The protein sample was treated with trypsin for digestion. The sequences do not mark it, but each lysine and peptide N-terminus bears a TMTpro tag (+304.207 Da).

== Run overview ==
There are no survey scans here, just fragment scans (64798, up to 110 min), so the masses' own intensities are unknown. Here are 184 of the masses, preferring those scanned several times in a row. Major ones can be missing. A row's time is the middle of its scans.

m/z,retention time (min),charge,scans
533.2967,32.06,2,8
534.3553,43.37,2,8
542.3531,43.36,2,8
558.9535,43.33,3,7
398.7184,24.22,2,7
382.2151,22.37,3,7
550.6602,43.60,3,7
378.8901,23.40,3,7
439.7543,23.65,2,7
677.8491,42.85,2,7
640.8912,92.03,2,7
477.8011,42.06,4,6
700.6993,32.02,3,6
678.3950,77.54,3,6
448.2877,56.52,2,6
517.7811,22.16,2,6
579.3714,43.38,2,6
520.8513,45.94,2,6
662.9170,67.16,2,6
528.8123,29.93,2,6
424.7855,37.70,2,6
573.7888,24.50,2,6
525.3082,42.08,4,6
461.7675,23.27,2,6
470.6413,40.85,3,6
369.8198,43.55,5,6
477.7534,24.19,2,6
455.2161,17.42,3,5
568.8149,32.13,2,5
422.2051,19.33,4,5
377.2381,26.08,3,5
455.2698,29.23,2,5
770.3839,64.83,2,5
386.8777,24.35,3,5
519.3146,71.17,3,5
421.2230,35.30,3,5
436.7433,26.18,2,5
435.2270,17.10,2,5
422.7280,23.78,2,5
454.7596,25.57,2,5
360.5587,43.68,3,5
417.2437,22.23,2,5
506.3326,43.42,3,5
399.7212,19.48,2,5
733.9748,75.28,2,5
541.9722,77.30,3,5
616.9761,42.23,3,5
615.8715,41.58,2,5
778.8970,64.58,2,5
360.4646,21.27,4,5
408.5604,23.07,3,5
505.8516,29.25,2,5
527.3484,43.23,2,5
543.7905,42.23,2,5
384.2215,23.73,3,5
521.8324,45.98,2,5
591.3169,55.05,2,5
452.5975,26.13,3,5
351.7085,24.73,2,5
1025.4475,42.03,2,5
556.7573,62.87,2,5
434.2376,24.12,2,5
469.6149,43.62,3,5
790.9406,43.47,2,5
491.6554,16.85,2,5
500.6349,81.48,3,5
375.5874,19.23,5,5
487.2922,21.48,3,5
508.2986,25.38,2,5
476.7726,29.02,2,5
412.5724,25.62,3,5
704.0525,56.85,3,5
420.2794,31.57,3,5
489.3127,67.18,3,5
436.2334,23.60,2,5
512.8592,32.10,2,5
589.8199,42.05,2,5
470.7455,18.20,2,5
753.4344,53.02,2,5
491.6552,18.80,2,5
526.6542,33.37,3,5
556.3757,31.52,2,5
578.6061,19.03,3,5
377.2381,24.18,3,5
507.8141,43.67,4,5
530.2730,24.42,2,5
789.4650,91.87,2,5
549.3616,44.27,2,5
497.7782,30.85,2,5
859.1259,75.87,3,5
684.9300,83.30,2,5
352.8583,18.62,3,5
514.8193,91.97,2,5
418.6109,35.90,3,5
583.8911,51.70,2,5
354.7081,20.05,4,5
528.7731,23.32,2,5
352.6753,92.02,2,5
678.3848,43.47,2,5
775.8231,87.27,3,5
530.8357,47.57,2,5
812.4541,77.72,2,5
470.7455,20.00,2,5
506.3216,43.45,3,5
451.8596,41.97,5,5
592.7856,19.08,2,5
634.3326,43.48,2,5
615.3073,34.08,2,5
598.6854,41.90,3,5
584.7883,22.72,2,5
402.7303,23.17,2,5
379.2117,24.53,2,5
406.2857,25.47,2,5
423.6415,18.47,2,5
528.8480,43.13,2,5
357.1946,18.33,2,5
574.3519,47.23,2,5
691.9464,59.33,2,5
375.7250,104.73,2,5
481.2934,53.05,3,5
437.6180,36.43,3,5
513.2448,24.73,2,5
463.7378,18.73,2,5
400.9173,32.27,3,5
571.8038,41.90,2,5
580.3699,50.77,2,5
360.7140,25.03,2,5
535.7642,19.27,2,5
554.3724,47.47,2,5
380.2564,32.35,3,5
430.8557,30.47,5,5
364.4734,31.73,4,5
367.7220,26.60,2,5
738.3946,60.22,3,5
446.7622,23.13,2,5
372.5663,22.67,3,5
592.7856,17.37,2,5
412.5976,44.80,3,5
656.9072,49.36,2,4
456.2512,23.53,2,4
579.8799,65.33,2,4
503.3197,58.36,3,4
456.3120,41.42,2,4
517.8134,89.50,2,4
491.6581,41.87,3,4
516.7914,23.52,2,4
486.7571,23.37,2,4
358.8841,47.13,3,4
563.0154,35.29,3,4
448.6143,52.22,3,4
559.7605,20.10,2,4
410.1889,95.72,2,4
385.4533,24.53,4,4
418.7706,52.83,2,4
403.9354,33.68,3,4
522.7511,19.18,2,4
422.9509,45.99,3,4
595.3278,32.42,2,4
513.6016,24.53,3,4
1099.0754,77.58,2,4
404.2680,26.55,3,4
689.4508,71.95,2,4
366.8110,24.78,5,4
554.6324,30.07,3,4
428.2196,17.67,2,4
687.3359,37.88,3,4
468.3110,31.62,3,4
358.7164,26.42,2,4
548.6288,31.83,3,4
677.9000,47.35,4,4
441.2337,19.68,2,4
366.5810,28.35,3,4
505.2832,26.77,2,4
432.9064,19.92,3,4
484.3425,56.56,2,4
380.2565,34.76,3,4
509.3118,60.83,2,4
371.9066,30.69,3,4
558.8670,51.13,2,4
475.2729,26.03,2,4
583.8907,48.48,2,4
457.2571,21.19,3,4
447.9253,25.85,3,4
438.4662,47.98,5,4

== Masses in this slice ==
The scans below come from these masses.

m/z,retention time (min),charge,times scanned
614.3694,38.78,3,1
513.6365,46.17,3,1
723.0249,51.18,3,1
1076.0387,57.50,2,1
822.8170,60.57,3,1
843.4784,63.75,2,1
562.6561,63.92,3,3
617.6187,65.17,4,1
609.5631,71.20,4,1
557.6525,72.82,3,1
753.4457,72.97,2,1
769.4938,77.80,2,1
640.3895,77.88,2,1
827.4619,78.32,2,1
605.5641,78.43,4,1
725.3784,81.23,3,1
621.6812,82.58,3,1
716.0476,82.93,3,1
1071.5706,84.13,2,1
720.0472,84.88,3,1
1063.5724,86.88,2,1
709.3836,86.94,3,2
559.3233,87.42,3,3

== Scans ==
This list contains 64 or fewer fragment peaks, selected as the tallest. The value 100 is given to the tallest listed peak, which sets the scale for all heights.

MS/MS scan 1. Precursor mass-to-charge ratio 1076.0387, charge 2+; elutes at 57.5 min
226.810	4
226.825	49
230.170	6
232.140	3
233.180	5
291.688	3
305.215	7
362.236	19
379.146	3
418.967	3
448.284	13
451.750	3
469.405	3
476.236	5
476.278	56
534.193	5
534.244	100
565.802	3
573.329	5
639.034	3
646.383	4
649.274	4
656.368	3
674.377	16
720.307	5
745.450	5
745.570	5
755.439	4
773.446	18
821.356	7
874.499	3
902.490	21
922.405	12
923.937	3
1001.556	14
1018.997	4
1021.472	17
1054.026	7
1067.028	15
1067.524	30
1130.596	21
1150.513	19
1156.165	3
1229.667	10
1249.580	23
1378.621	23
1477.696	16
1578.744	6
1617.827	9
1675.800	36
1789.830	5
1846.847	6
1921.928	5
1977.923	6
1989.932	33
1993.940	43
Identified fragments: 232.140 is y2 +GR, 534.244 is y5 +GNM, 649.274 is y6 +D, 720.307 is y7 +A, 821.356 is y8 +T, 922.405 is y9 +T, 1021.472 is y10 +V, 1150.513 is y11 +E, 1249.580 is y12 +V, 1378.621 is y13 +E, 1477.696 is y14 +V, 1578.744 is y15 +T, 1675.800 is y16 +P, 1789.830 is y17 +N, 362.236 is b1 +G, 476.278 is b2 +N, 573.329 is b3 +P, 674.377 is b4 +T, 773.446 is b5 +V, 902.490 is b6 +E, 1001.556 is b7 +V, 1130.596 is b8 +E, 1229.667 is b9 +V, 1617.827 is b13, 656.368 is b4-H2O, 755.439 is b5-H2O, 448.284 is a2, 646.383 is a4, 745.450 is a5, 874.499 is a6, 1067.028 is parent-H2O++, 1067.524 is parent-NH3++, 305.215 is intact tag
Ranked matches: {"GNPTVEVEVTTADGNMGR": "99%"}

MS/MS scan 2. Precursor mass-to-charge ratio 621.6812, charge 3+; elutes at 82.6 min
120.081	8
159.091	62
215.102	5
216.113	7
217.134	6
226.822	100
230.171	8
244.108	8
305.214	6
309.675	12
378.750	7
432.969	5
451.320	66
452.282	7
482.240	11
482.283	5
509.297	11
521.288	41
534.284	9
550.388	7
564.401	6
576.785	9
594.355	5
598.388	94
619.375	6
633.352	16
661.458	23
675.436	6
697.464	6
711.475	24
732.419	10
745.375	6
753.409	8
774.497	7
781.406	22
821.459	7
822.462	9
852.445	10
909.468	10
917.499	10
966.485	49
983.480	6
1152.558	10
Identified fragments: 451.320 is y1 +K, 598.388 is y2 +F, 711.475 is y3 +I, 521.288 is b2 +SE, 781.406 is b4 +PY, 852.445 is b5 +A, 909.468 is b6 +G, 966.485 is b7 +G, 1152.558 is b8 +W, 753.409 is a4, 216.113 is int(GW-CO), 244.108 is int(GW), 120.081 is imm. F, 159.091 is imm. W, 305.214 is intact tag
Ranked matches: {"SEPYAGGWIFK": "99%"}

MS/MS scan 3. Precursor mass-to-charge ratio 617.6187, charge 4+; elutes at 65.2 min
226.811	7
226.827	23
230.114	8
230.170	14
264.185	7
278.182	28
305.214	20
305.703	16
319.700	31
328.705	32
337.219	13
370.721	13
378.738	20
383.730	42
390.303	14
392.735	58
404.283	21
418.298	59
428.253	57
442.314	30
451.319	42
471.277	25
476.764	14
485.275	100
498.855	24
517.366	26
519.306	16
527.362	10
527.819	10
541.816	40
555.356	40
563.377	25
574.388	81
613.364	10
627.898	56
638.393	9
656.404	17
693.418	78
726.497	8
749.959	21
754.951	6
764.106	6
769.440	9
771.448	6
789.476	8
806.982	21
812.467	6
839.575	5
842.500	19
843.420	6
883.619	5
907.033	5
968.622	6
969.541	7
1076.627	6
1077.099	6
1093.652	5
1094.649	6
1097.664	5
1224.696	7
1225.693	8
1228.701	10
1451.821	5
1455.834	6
Identified fragments: 451.319 is y1 +K, 883.619 is y2 +K, 442.314 is y2++, 498.855 is y3++ +I, 563.377 is y4++ +E, 627.898 is y5++ +E, 693.418 is y6++ +M, 749.959 is y7++ +L, 806.982 is y8++ +N, 842.500 is y9++ +A, 418.298 is b1 +L, 555.356 is b2 +H, 278.182 is b2++, 656.404 is b3 +T, 328.705 is b3++, 392.735 is b4++ +Q, 428.253 is b5++ +A, 969.541 is b6 +N, 485.275 is b6++, 541.816 is b7++ +L, 638.393 is b3-H2O, 319.700 is b3-H2O++, 383.730 is b4-H2O++, 476.764 is b6-NH3++, 390.303 is a1, 527.362 is a2, 613.364 is parent-NH3++++, 230.114 is int(TQ), 305.214 is intact tag
Ranked matches: {"LHTQANLMEEIKK": "99%"}

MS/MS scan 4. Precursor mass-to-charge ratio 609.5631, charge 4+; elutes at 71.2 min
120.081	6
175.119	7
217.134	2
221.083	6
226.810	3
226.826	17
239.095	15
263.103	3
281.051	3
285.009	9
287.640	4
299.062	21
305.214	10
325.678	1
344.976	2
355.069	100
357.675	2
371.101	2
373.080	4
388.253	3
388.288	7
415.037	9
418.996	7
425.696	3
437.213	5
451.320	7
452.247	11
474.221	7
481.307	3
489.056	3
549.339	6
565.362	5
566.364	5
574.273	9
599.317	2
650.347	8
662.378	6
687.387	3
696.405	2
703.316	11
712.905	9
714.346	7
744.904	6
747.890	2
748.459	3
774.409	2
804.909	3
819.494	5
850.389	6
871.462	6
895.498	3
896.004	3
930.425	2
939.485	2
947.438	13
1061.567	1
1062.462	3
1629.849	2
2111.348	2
Identified fragments: 175.119 is y1 +R, 437.213 is y3 +FD, 574.273 is y4 +H, 287.640 is y4++, 703.316 is y5 +E, 850.389 is y6 +F, 425.696 is y6++, 947.438 is y7 +P, 474.221 is y7++, 1062.462 is y8 +D, 747.890 is y9++ +K, 804.909 is y10++ +N, 452.247 is b1 +M[Oxidation], 599.317 is b2 +F, 714.346 is b3 +D, 687.387 is b6++ +INK, 744.904 is b7++ +D, 650.347 is b3-CH4SO, 662.378 is int(NKD), 120.081 is imm. F, 305.214 is intact tag
Ranked matches: {"M[Oxidation]FDINKDPFEHFDR": "99%"}

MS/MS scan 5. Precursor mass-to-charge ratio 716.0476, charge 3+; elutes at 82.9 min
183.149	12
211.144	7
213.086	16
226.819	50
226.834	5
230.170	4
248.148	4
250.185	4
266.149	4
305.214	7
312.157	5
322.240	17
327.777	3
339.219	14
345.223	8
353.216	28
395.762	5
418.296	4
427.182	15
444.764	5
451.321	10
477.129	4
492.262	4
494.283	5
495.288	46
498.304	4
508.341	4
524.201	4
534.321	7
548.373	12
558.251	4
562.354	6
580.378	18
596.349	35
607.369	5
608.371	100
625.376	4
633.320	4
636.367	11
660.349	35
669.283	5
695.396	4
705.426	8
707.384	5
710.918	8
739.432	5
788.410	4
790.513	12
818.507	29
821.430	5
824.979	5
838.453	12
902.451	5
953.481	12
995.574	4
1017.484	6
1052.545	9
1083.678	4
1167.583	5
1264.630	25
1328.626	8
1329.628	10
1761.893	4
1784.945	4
Identified fragments: 345.223 is y3 +GLR, 492.262 is y4 +M[Oxidation], 660.349 is y6 +PA, 788.410 is y7 +Q, 902.451 is y8 +N, 1017.484 is y9 +D, 1328.626 is y12 +PDV, 495.288 is b1 +W[Trp->Kynurenin], 608.371 is b2 +I, 705.426 is b3 +P, 818.507 is b4 +I, 596.349 is y6-CH4SO, 838.453 is y8-CH4SO, 953.481 is y9-CH4SO, 1052.545 is y10-CH4SO, 1264.630 is y12-CH4SO, 580.378 is a2, 790.513 is a4, 312.157 is int(PDV), 427.182 is int(PDVD), 669.283 is int(PDVDNQ), 305.214 is intact tag, 1329.628 is y12 13C
Ranked matches: {"W[Trp->Kynurenin]IPIPDVDNQPAM[Oxidation]GLR": "90%"}

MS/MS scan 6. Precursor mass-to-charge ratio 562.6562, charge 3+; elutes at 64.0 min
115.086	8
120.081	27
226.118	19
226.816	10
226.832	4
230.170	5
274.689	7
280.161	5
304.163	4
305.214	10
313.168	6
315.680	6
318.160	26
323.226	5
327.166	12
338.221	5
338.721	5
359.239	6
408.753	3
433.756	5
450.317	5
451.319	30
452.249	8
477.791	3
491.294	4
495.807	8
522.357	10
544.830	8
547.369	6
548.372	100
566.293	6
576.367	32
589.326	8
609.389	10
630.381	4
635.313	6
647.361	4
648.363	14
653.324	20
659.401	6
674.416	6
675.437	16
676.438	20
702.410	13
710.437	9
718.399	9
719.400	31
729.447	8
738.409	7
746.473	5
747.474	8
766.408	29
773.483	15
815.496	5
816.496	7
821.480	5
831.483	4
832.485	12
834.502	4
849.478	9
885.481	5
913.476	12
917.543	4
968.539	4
Identified fragments: 451.319 is y1 +K, 548.372 is y2 +P, 274.689 is y2++, 338.721 is y3++ +Q, 773.483 is y4 +P, 452.249 is b1 +M[Oxidation], 566.293 is b2 +N, 653.324 is b3 +S, 766.408 is b4 +L, 913.476 is b5 +F, 659.401 is y3-NH3, 589.326 is b3-CH4SO, 635.313 is b3-H2O, 702.410 is b4-CH4SO, 849.478 is b5-CH4SO, 738.409 is a4, 885.481 is a5, 226.118 is int(PQ), 120.081 is imm. F, 305.214 is intact tag
Ranked matches: {"M[Oxidation]NSLFPQPK": "99%"}

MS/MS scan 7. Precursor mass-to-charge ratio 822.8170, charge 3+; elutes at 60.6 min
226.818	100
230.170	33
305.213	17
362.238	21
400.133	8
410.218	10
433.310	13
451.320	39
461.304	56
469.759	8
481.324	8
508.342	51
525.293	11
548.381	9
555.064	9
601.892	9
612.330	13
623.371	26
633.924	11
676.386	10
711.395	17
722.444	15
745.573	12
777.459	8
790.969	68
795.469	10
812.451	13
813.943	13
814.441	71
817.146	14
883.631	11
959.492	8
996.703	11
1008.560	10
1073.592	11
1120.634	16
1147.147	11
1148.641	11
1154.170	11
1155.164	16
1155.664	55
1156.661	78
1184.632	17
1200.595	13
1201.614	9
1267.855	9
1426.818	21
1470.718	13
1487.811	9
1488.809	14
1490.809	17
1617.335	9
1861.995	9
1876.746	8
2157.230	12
Identified fragments: 451.320 is y1 +K, 883.631 is y2 +K, 996.703 is y3 +L, 548.381 is y4++ +V, 633.924 is y6++ +GN, 362.238 is b1 +G, 525.293 is b2 +Y, 612.330 is b3 +S, 711.395 is b4 +V, 812.451 is b5 +T, 1200.595 is b9, 1470.718 is b12 +GNV, 1008.560 is b14++ +LK, 433.310 is y1-H2O, 817.146 is parent-NH3+++, 305.213 is intact tag
Ranked matches: {"GYSVTTATDGNVLKK": "99%"}

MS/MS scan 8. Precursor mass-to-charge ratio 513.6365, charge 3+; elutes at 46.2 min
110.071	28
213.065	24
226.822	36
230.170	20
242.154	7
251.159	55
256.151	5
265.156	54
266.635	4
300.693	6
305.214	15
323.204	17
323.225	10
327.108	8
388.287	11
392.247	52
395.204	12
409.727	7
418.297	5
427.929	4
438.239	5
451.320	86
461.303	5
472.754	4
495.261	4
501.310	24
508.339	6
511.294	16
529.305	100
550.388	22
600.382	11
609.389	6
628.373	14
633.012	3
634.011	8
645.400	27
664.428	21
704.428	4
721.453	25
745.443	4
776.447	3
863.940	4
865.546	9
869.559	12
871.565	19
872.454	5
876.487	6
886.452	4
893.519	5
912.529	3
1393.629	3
Identified fragments: 451.320 is y1 +K, 550.388 is y2 +V, 664.428 is y3 +N, 721.453 is y4 +G, 392.247 is b1 +S, 529.305 is b2 +H, 265.156 is b2++, 628.373 is b3 +V, 409.727 is b4++ +W[Trp->Kynurenin], 438.239 is b5++ +G, 495.261 is b6++ +N, 704.428 is y4-NH3, 511.294 is b2-H2O, 256.151 is b2-H2O++, 501.310 is a2, 600.382 is a3, 110.071 is imm. H, 305.214 is intact tag
Ranked matches: {"SHVW[Trp->Kynurenin]GNVK": "90%"}

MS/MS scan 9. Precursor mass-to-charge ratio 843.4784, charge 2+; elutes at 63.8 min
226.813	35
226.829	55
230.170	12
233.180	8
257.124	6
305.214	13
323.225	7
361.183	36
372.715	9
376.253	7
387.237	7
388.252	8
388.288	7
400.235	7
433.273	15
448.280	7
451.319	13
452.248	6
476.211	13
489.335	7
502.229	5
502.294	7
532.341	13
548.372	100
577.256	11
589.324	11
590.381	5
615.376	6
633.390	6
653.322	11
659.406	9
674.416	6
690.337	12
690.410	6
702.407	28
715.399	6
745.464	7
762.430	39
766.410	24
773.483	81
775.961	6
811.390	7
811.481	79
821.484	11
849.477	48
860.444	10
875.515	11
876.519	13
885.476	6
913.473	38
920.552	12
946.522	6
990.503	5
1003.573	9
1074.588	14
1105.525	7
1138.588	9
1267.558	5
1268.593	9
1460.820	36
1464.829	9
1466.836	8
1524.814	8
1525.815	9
The same neutral mass as scan 6, at another charge and at about the same time. Recurring here: that scan's b1, b3, b4, b5, y1, y2 and y4.
Identified fragments: 451.319 is y1 +K, 548.372 is y2 +P, 773.483 is y4 +PQ, 920.552 is y5 +F, 452.248 is b1 +M[Oxidation], 653.322 is b3 +NS, 766.410 is b4 +L, 913.473 is b5 +F, 1138.588 is b7 +PQ, 659.406 is y3-NH3, 502.294 is b2-CH4SO, 589.324 is b3-CH4SO, 702.407 is b4-CH4SO, 849.477 is b5-CH4SO, 1074.588 is b7-CH4SO, 885.476 is a5, 811.481 is parent-CH4SO++, 305.214 is intact tag
Ranked matches: {"M[Oxidation]NSLFPQPK": "99%"}

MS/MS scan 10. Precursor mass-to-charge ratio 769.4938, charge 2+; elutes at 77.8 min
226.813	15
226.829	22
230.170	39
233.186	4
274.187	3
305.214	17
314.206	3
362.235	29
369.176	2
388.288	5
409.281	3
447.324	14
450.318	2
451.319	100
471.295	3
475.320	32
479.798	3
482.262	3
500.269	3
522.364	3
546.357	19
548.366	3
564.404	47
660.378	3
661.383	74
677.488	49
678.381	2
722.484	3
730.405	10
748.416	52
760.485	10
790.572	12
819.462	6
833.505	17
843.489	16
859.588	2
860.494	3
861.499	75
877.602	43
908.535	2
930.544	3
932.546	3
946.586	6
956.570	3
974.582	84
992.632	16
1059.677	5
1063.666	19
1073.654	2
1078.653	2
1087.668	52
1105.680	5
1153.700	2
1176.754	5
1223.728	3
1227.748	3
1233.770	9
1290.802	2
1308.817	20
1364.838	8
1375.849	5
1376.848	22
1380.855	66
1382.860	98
Identified fragments: 451.319 is y1 +K, 564.404 is y2 +I, 677.488 is y3 +L, 790.572 is y4 +I, 877.602 is y5 +S, 992.632 is y6 +N[Deamidated], 1063.666 is y7 +A, 1176.754 is y8 +I, 362.235 is b1 +G, 475.320 is b2 +I, 546.357 is b3 +A, 661.383 is b4 +N[Deamidated], 748.416 is b5 +S, 861.499 is b6 +I, 974.582 is b7 +L, 1087.668 is b8 +I, 859.588 is y5-H2O, 730.405 is b5-H2O, 843.489 is b6-H2O, 956.570 is b7-H2O, 447.324 is a2, 833.505 is a6, 946.586 is a7, 1059.677 is a8, 760.485 is parent-H2O++, 314.206 is int(SIL), 305.214 is intact tag
Ranked matches: {"GIAN[Deamidated]SILIK": "99%"}

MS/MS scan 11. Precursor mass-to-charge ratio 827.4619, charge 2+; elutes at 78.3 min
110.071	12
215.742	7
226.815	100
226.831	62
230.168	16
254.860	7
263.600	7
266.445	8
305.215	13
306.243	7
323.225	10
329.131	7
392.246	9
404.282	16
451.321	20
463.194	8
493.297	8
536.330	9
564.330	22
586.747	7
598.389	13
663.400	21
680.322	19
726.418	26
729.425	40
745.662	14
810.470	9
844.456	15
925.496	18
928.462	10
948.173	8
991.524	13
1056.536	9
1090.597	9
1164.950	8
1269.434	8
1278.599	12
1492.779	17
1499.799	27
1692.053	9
Identified fragments: 451.321 is y1 +K, 598.389 is y2 +F, 729.425 is y3 +M, 844.456 is y4 +N[Deamidated], 991.524 is y5 +F, 1090.597 is y6 +V, 392.246 is b1 +S, 493.297 is b2 +T, 564.330 is b3 +A, 663.400 is b4 +V, 810.470 is b5 +F, 925.496 is b6 +N[Deamidated], 1056.536 is b7 +M, 305.215 is intact tag
Ranked matches: {"STAVFN[Deamidated]MFK": "99%"}

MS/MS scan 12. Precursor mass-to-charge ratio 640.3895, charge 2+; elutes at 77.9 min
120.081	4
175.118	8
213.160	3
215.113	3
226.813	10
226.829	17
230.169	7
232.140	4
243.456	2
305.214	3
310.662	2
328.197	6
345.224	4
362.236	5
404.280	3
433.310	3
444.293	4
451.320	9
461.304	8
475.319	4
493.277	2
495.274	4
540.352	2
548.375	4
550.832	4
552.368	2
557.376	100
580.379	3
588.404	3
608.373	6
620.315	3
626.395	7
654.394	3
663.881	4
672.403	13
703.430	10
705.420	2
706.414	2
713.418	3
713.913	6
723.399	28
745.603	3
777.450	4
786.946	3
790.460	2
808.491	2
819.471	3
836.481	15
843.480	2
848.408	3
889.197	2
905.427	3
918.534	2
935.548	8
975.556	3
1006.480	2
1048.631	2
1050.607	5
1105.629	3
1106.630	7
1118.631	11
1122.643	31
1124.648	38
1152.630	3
Identified fragments: no assignments
Ranked matches: no reliable match

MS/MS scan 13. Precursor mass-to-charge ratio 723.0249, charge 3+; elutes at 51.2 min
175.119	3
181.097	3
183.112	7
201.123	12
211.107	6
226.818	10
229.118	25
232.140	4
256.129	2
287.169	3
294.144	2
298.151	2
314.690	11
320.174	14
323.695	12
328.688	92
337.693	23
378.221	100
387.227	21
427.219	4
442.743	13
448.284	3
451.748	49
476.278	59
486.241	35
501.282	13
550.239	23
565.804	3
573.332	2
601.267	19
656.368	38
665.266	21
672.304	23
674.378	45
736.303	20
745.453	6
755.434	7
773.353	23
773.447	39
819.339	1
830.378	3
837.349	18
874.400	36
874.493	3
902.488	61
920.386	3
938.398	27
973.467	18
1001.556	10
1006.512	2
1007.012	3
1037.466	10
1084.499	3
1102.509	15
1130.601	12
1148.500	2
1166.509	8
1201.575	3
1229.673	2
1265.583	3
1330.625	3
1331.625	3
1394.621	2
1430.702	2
Against scan 1, the neutral mass is about 15.99 Da heavier. Shared peaks include scan 1's b3, b4, b5, b6, b7, b8, b9 and y2. Shifted by that mass: scan 1's y5 to 550.239, y6 to 665.266, y7 to 736.303, y8 to 837.349, y9 to 938.398.
Identified fragments: 175.119 is y1 +R, 232.140 is y2 +G, 550.239 is y5 +GNM[Oxidation], 665.266 is y6 +D, 736.303 is y7 +A, 837.349 is y8 +T, 938.398 is y9 +T, 1037.466 is y10 +V, 1166.509 is y11 +E, 1265.583 is y12 +V, 1394.621 is y13 +E, 476.278 is b2 +GN, 573.332 is b3 +P, 674.378 is b4 +T, 773.447 is b5 +V, 902.488 is b6 +E, 1001.556 is b7 +V, 1130.601 is b8 +E, 1229.673 is b9 +V, 486.241 is y5-CH4SO, 601.267 is y6-CH4SO, 672.304 is y7-CH4SO, 773.353 is y8-CH4SO, 819.339 is y8-H2O, 874.400 is y9-CH4SO, 920.386 is y9-H2O, 973.467 is y10-CH4SO, 1102.509 is y11-CH4SO, 1148.500 is y11-H2O, 1201.575 is y12-CH4SO, 1330.625 is y13-CH4SO, 656.368 is b4-H2O, 755.434 is b5-H2O, 448.284 is a2, 745.453 is a5, 874.493 is a6, 183.112 is int(TV-H2O), 201.123 is int(TV), 211.107 is int(VE-H2O), 229.118 is int(VE), 427.219 is int(PTVE), 1331.625 is y13-CH4SO 13C
Ranked matches: {"GNPTVEVEVTTADGNM[Oxidation]GR": "99%"}

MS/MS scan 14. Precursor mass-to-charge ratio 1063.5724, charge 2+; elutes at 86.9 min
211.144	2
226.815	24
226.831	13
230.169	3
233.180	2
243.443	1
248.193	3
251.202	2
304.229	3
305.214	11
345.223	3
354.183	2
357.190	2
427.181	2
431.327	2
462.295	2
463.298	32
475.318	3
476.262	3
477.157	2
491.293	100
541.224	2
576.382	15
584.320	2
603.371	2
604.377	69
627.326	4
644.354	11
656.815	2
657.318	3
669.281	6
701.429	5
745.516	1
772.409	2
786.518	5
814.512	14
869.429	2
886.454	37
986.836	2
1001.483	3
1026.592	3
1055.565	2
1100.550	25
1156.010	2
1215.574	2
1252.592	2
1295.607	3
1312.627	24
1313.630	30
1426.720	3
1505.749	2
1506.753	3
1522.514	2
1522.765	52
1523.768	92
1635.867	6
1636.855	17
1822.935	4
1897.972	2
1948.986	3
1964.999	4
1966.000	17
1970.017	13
Identified fragments: 345.223 is y3 +GLR, 476.262 is y4 +M, 644.354 is y6 +PA, 772.409 is y7 +Q, 886.454 is y8 +N, 1001.483 is y9 +D, 1100.550 is y10 +V, 1215.574 is y11 +D, 1312.627 is y12 +P, 656.815 is y12++, 1522.765 is y14 +PI, 491.293 is b1 +W, 604.377 is b2 +I, 701.429 is b3 +P, 814.512 is b4 +I, 1026.592 is b6 +PD, 627.326 is y6-NH3, 869.429 is y8-NH3, 1295.607 is y12-NH3, 1505.749 is y14-NH3, 463.298 is a1, 576.382 is a2, 786.518 is a4, 211.144 is int(IP), 427.181 is int(PDVD), 541.224 is int(PDVDN), 669.281 is int(PDVDNQ), 305.214 is intact tag, 657.318 is y12++ 13C, 1313.630 is y12 13C, 1506.753 is y14-NH3 13C, 1523.768 is y14 13C
Ranked matches: {"WIPIPDVDNQPAMGLR": "99%"}

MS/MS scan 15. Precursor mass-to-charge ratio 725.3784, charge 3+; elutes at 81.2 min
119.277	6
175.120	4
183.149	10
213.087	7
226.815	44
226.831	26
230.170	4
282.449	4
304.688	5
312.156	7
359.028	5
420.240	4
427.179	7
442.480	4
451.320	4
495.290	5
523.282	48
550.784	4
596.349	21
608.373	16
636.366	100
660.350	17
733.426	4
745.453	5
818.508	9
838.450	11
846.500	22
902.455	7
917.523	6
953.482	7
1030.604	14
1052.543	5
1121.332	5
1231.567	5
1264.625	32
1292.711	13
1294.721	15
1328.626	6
Against scan 5, the neutral mass is about 27.99 Da heavier. Shared peaks include scan 5's y6, y8 and y12. Moved by the same mass: scan 5's b1 to 523.282, b2 to 636.366, b3 to 733.426, b4 to 846.500.
Identified fragments: 175.120 is y1 +R, 660.350 is y6, 902.455 is y8 +NQ, 1231.567 is y11 +DVD, 1328.626 is y12 +P, 523.282 is b1 +W[Dioxidation], 636.366 is b2 +I, 733.426 is b3 +P, 846.500 is b4 +I, 596.349 is y6-CH4SO, 838.450 is y8-CH4SO, 953.482 is y9-CH4SO, 1052.543 is y10-CH4SO, 1264.625 is y12-CH4SO, 495.290 is a1, 608.373 is a2, 818.508 is a4, 213.087 is int(PD), 312.156 is int(PDV), 427.179 is int(PDVD)
Ranked matches: {"W[Dioxidation]IPIPDVDNQPAM[Oxidation]GLR": "85%", "something else": "15%"}

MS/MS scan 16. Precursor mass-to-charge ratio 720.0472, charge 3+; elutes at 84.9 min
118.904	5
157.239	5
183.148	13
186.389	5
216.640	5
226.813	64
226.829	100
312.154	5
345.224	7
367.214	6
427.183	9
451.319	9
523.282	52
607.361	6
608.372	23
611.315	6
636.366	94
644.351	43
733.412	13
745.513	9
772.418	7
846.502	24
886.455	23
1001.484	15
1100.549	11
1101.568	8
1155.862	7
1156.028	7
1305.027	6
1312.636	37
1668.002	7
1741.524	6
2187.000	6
Compared with scan 15, the neutral mass is about 15.99 Da lighter. Shared peaks include scan 15's b1, b2, b3 and b4. Moved by the same mass: scan 15's y6 to 644.351, y8 to 886.455, y12 to 1312.636.
Identified fragments: 345.224 is y3 +GLR, 644.351 is y6 +PAM, 772.418 is y7 +Q, 886.455 is y8 +N, 1001.484 is y9 +D, 1100.549 is y10 +V, 1312.636 is y12 +PD, 523.282 is b1 +W[Dioxidation], 636.366 is b2 +I, 733.412 is b3 +P, 846.502 is b4 +I, 608.372 is a2, 312.154 is int(PDV), 427.183 is int(PDVD)
Ranked matches: {"W[Dioxidation]IPIPDVDNQPAMGLR": "90%"}

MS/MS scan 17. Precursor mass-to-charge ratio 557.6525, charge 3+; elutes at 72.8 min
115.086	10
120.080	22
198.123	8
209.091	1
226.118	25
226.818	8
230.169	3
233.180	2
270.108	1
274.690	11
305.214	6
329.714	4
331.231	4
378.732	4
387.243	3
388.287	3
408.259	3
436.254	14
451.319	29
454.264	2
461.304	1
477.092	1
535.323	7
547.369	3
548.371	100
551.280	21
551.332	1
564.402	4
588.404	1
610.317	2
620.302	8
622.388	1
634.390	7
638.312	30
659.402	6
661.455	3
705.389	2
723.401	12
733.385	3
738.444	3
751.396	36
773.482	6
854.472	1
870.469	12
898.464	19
Against scan 9, this peptide measures about 15.01 Da lighter. Recurring here: scan 9's y1, y2 and y4. Moved by the same mass: that scan's b3 to 638.312, b4 to 751.396, b5 to 898.464.
Identified fragments: 451.319 is y1 +K, 548.371 is y2 +P, 274.690 is y2++, 773.482 is y4 +PQ, 387.243 is y4++, 436.254 is b1 +M, 551.280 is b2 +N[Deamidated], 638.312 is b3 +S, 751.396 is b4 +L, 898.464 is b5 +F, 659.402 is y3-NH3, 378.732 is y4-NH3++, 620.302 is b3-H2O, 733.385 is b4-H2O, 408.259 is a1, 610.317 is a3, 723.401 is a4, 870.469 is a5, 198.123 is int(PQ-CO), 226.118 is int(PQ), 120.080 is imm. F, 305.214 is intact tag
Ranked matches: {"MN[Deamidated]SLFPQPK": "99%"}

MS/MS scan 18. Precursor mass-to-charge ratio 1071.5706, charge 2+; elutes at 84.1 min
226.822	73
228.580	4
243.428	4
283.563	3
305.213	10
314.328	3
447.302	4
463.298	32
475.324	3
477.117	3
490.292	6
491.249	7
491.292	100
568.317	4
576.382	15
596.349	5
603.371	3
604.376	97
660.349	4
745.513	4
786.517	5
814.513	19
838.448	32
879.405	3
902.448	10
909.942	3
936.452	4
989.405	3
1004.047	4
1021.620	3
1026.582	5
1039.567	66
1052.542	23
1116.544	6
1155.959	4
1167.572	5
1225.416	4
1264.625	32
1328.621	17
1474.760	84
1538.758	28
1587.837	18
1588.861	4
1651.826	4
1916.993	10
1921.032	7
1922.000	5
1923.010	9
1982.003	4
Against scan 5, the neutral mass is about 3.99 Da lighter. The peaks in common include that scan's y6, y8 and y12. Shifted by that mass: that scan's b1 to 491.292, b2 to 604.376, b4 to 814.513.
Identified fragments: 660.349 is y6, 902.448 is y8 +NQ, 1116.544 is y10 +VD, 1328.621 is y12 +PD, 1538.758 is y14 +PI, 491.292 is b1 +W, 604.376 is b2 +I, 814.513 is b4 +PI, 1026.582 is b6 +PD, 596.349 is y6-CH4SO, 838.448 is y8-CH4SO, 1052.542 is y10-CH4SO, 1167.572 is y11-CH4SO, 1264.625 is y12-CH4SO, 1474.760 is y14-CH4SO, 1587.837 is y15-CH4SO, 463.298 is a1, 576.382 is a2, 786.517 is a4, 1039.567 is parent-CH4SO++, 305.213 is intact tag
Ranked matches: {"WIPIPDVDNQPAM[Oxidation]GLR": "90%"}

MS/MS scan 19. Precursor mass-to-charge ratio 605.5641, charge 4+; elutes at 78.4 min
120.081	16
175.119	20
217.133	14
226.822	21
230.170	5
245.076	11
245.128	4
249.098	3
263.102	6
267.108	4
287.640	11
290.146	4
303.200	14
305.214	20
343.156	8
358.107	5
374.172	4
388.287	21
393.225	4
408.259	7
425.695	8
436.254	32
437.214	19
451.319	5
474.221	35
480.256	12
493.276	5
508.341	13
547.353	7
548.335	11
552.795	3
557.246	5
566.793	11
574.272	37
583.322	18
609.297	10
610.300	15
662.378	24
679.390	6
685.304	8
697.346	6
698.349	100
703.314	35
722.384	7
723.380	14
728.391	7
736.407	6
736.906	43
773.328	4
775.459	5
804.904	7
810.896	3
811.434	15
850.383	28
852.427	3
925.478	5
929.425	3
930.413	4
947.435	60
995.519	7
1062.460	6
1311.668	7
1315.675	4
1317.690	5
Against scan 4, the neutral mass is about 16.00 Da lighter. Recurring here: scan 4's y4++, y5, y6, y6++, y7, y7++, y8 and y10++. Shifted by that mass, divided by the ion's charge: scan 4's b1 to 436.254, b2 to 583.322, b3 to 698.349, b6++ to 679.390, b7++ to 736.906.
Identified fragments: 175.119 is y1 +R, 290.146 is y2 +D, 437.214 is y3 +F, 574.272 is y4 +H, 287.640 is y4++, 703.314 is y5 +E, 850.383 is y6 +F, 425.695 is y6++, 947.435 is y7 +P, 474.221 is y7++, 1062.460 is y8 +D, 804.904 is y10++ +NK, 436.254 is b1 +M, 583.322 is b2 +F, 698.349 is b3 +D, 811.434 is b4 +I, 925.478 is b5 +N, 679.390 is b6++ +K, 736.906 is b7++ +D, 557.246 is y4-NH3, 685.304 is y5-H2O, 343.156 is y5-H2O++, 929.425 is y7-H2O, 930.413 is y7-NH3, 728.391 is b7-NH3++, 408.259 is a1, 217.133 is int(PF-CO), 245.128 is int(PF), 249.098 is int(EH-H2O), 263.102 is int(FD), 267.108 is int(EH), 374.172 is int(PFE), 547.353 is int(NK), 548.335 is int(KD), 662.378 is int(NKD), 773.328 is int(PFEHFD), 775.459 is int(DINK), 120.081 is imm. F, 305.214 is intact tag
Ranked matches: {"MFDINKDPFEHFDR": "99%"}

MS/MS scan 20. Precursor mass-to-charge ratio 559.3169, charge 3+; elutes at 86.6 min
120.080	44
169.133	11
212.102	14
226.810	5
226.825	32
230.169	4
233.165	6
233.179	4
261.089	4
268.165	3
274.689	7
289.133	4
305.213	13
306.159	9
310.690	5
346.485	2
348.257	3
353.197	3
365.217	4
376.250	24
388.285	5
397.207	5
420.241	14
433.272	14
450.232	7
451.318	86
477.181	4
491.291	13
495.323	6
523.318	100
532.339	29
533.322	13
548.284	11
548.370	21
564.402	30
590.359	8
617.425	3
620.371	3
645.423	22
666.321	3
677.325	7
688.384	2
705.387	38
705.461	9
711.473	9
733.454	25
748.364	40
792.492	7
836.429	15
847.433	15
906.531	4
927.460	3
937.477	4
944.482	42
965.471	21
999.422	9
Identified fragments: 451.318 is y1 +K, 564.402 is y2 +I, 711.473 is y3 +F, 491.291 is b1 +W, 590.359 is b2 +V, 705.387 is b3 +D, 836.429 is b4 +M, 965.471 is b5 +E, 937.477 is a5, 120.080 is imm. F, 305.213 is intact tag
Ranked matches: {"WVDMEFIK": "99%"}

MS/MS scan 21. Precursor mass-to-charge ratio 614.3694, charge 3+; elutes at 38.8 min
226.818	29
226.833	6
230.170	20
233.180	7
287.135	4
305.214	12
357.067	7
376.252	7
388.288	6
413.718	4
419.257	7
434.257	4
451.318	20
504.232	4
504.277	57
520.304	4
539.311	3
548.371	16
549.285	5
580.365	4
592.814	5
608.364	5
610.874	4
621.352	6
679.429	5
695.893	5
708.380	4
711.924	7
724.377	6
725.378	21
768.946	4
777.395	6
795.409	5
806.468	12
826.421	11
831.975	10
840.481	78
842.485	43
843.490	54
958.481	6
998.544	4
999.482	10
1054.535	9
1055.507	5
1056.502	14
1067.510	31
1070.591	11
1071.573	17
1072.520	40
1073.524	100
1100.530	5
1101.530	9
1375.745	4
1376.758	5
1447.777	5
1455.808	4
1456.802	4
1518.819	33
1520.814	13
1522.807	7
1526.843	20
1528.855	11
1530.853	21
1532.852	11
Identified fragments: 451.318 is y1 +K, 610.874 is y5++, 711.924 is y7++ +TT, 419.257 is b1 +N, 520.304 is b2 +T, 621.352 is b3 +T, 708.380 is b4 +S, 795.409 is b5 +S, 958.481 is b6 +Y, 695.893 is b7++ +K, 777.395 is b5-H2O, 608.364 is parent-H2O+++, 305.214 is intact tag
Ranked matches: {"NTTSSYKK": "90%"}
Probable second peptide in the scan: AYADTVER [z=2] - 504.277 is y4, 539.311 is b2, 725.378 is b4, 826.421 is b5, 1054.535 is b7

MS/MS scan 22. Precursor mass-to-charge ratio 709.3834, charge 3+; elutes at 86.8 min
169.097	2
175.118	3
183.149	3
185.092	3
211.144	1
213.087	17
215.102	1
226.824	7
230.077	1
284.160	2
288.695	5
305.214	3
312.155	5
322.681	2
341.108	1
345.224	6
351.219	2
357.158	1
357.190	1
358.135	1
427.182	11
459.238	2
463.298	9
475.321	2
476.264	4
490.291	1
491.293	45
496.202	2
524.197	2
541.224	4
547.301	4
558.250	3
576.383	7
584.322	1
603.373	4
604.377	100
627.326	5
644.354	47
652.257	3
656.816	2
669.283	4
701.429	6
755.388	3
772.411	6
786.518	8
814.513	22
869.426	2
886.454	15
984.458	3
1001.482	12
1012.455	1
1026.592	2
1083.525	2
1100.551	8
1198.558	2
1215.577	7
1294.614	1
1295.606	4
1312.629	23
Same neutral mass as scan 14, in a different charge state and at about the same time. Shared peaks include that scan's y6, y7, y8, y9, y10, y11, y12 and y12++.
Identified fragments: 175.118 is y1 +R, 345.224 is y3 +GL, 476.264 is y4 +M, 547.301 is y5 +A, 644.354 is y6 +P, 322.681 is y6++, 772.411 is y7 +Q, 886.454 is y8 +N, 1001.482 is y9 +D, 1100.551 is y10 +V, 1215.577 is y11 +D, 1312.629 is y12 +P, 656.816 is y12++, 491.293 is b1 +W, 604.377 is b2 +I, 701.429 is b3 +P, 814.513 is b4 +I, 1026.592 is b6 +PD, 459.238 is y4-NH3, 627.326 is y6-NH3, 755.388 is y7-NH3, 869.426 is y8-NH3, 984.458 is y9-NH3, 1083.525 is y10-NH3, 1198.558 is y11-NH3, 1294.614 is y12-H2O, 1295.606 is y12-NH3, 463.298 is a1, 576.383 is a2, 786.518 is a4, 169.097 is int(PA), 183.149 is int(IP-CO), 185.092 is int(PD-CO), 211.144 is int(IP), 213.087 is int(PD), 215.102 is int(DV), 230.077 is int(DN), 312.155 is int(PDV), 357.158 is int(PAMG), 358.135 is int(DNQ), 427.182 is int(PDVD), 541.224 is int(PDVDN), 669.283 is int(PDVDNQ), 305.214 is intact tag
Ranked matches: {"WIPIPDVDNQPAMGLR": "99%"}

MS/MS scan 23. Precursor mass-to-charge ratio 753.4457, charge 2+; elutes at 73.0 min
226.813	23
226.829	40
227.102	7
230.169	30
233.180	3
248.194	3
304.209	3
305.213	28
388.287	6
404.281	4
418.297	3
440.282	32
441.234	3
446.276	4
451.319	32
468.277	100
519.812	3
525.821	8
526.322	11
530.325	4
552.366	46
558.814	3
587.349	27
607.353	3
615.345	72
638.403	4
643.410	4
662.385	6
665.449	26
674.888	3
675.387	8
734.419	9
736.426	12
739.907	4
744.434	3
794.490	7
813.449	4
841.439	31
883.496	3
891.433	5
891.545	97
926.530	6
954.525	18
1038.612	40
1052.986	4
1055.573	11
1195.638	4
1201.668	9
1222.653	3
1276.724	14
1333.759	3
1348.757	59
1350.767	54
Identified fragments: 451.319 is y1 +K, 552.366 is y2 +T, 665.449 is y3 +I, 794.490 is y4 +E, 891.545 is y5 +P, 446.276 is y5++, 1038.612 is y6 +F, 519.812 is y6++, 468.277 is b1 +Y, 615.345 is b2 +F, 841.439 is b4 +PE, 954.525 is b5 +I, 1055.573 is b6 +T, 440.282 is a1, 587.349 is a2, 813.449 is a4, 926.530 is a5, 744.434 is parent-H2O++, 227.102 is int(PE), 441.234 is int(PEIT), 305.213 is intact tag
Ranked matches: {"YFPEITK": "99%"}

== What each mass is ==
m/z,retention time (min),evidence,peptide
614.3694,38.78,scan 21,NTTSSYKK
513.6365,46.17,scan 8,SHVW[Trp->Kynurenin]GNVK
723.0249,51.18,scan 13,GNPTVEVEVTTADGNM[Oxidation]GR
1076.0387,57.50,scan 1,GNPTVEVEVTTADGNMGR
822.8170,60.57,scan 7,GYSVTTATDGNVLKK
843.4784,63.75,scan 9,M[Oxidation]NSLFPQPK
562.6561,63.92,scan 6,M[Oxidation]NSLFPQPK
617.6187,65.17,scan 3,LHTQANLMEEIKK
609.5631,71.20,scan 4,M[Oxidation]FDINKDPFEHFDR
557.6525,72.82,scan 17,MN[Deamidated]SLFPQPK
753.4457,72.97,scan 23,YFPEITK
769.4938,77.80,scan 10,GIAN[Deamidated]SILIK
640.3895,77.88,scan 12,unassigned
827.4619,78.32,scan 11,STAVFN[Deamidated]MFK
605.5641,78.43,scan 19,MFDINKDPFEHFDR
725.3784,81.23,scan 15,W[Dioxidation]IPIPDVDNQPAM[Oxidation]GLR
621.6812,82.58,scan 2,SEPYAGGWIFK
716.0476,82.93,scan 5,W[Trp->Kynurenin]IPIPDVDNQPAM[Oxidation]GLR
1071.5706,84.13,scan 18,WIPIPDVDNQPAM[Oxidation]GLR
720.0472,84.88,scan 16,W[Dioxidation]IPIPDVDNQPAMGLR
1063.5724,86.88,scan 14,WIPIPDVDNQPAMGLR
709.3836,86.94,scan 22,WIPIPDVDNQPAMGLR
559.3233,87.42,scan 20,WVDMEFIK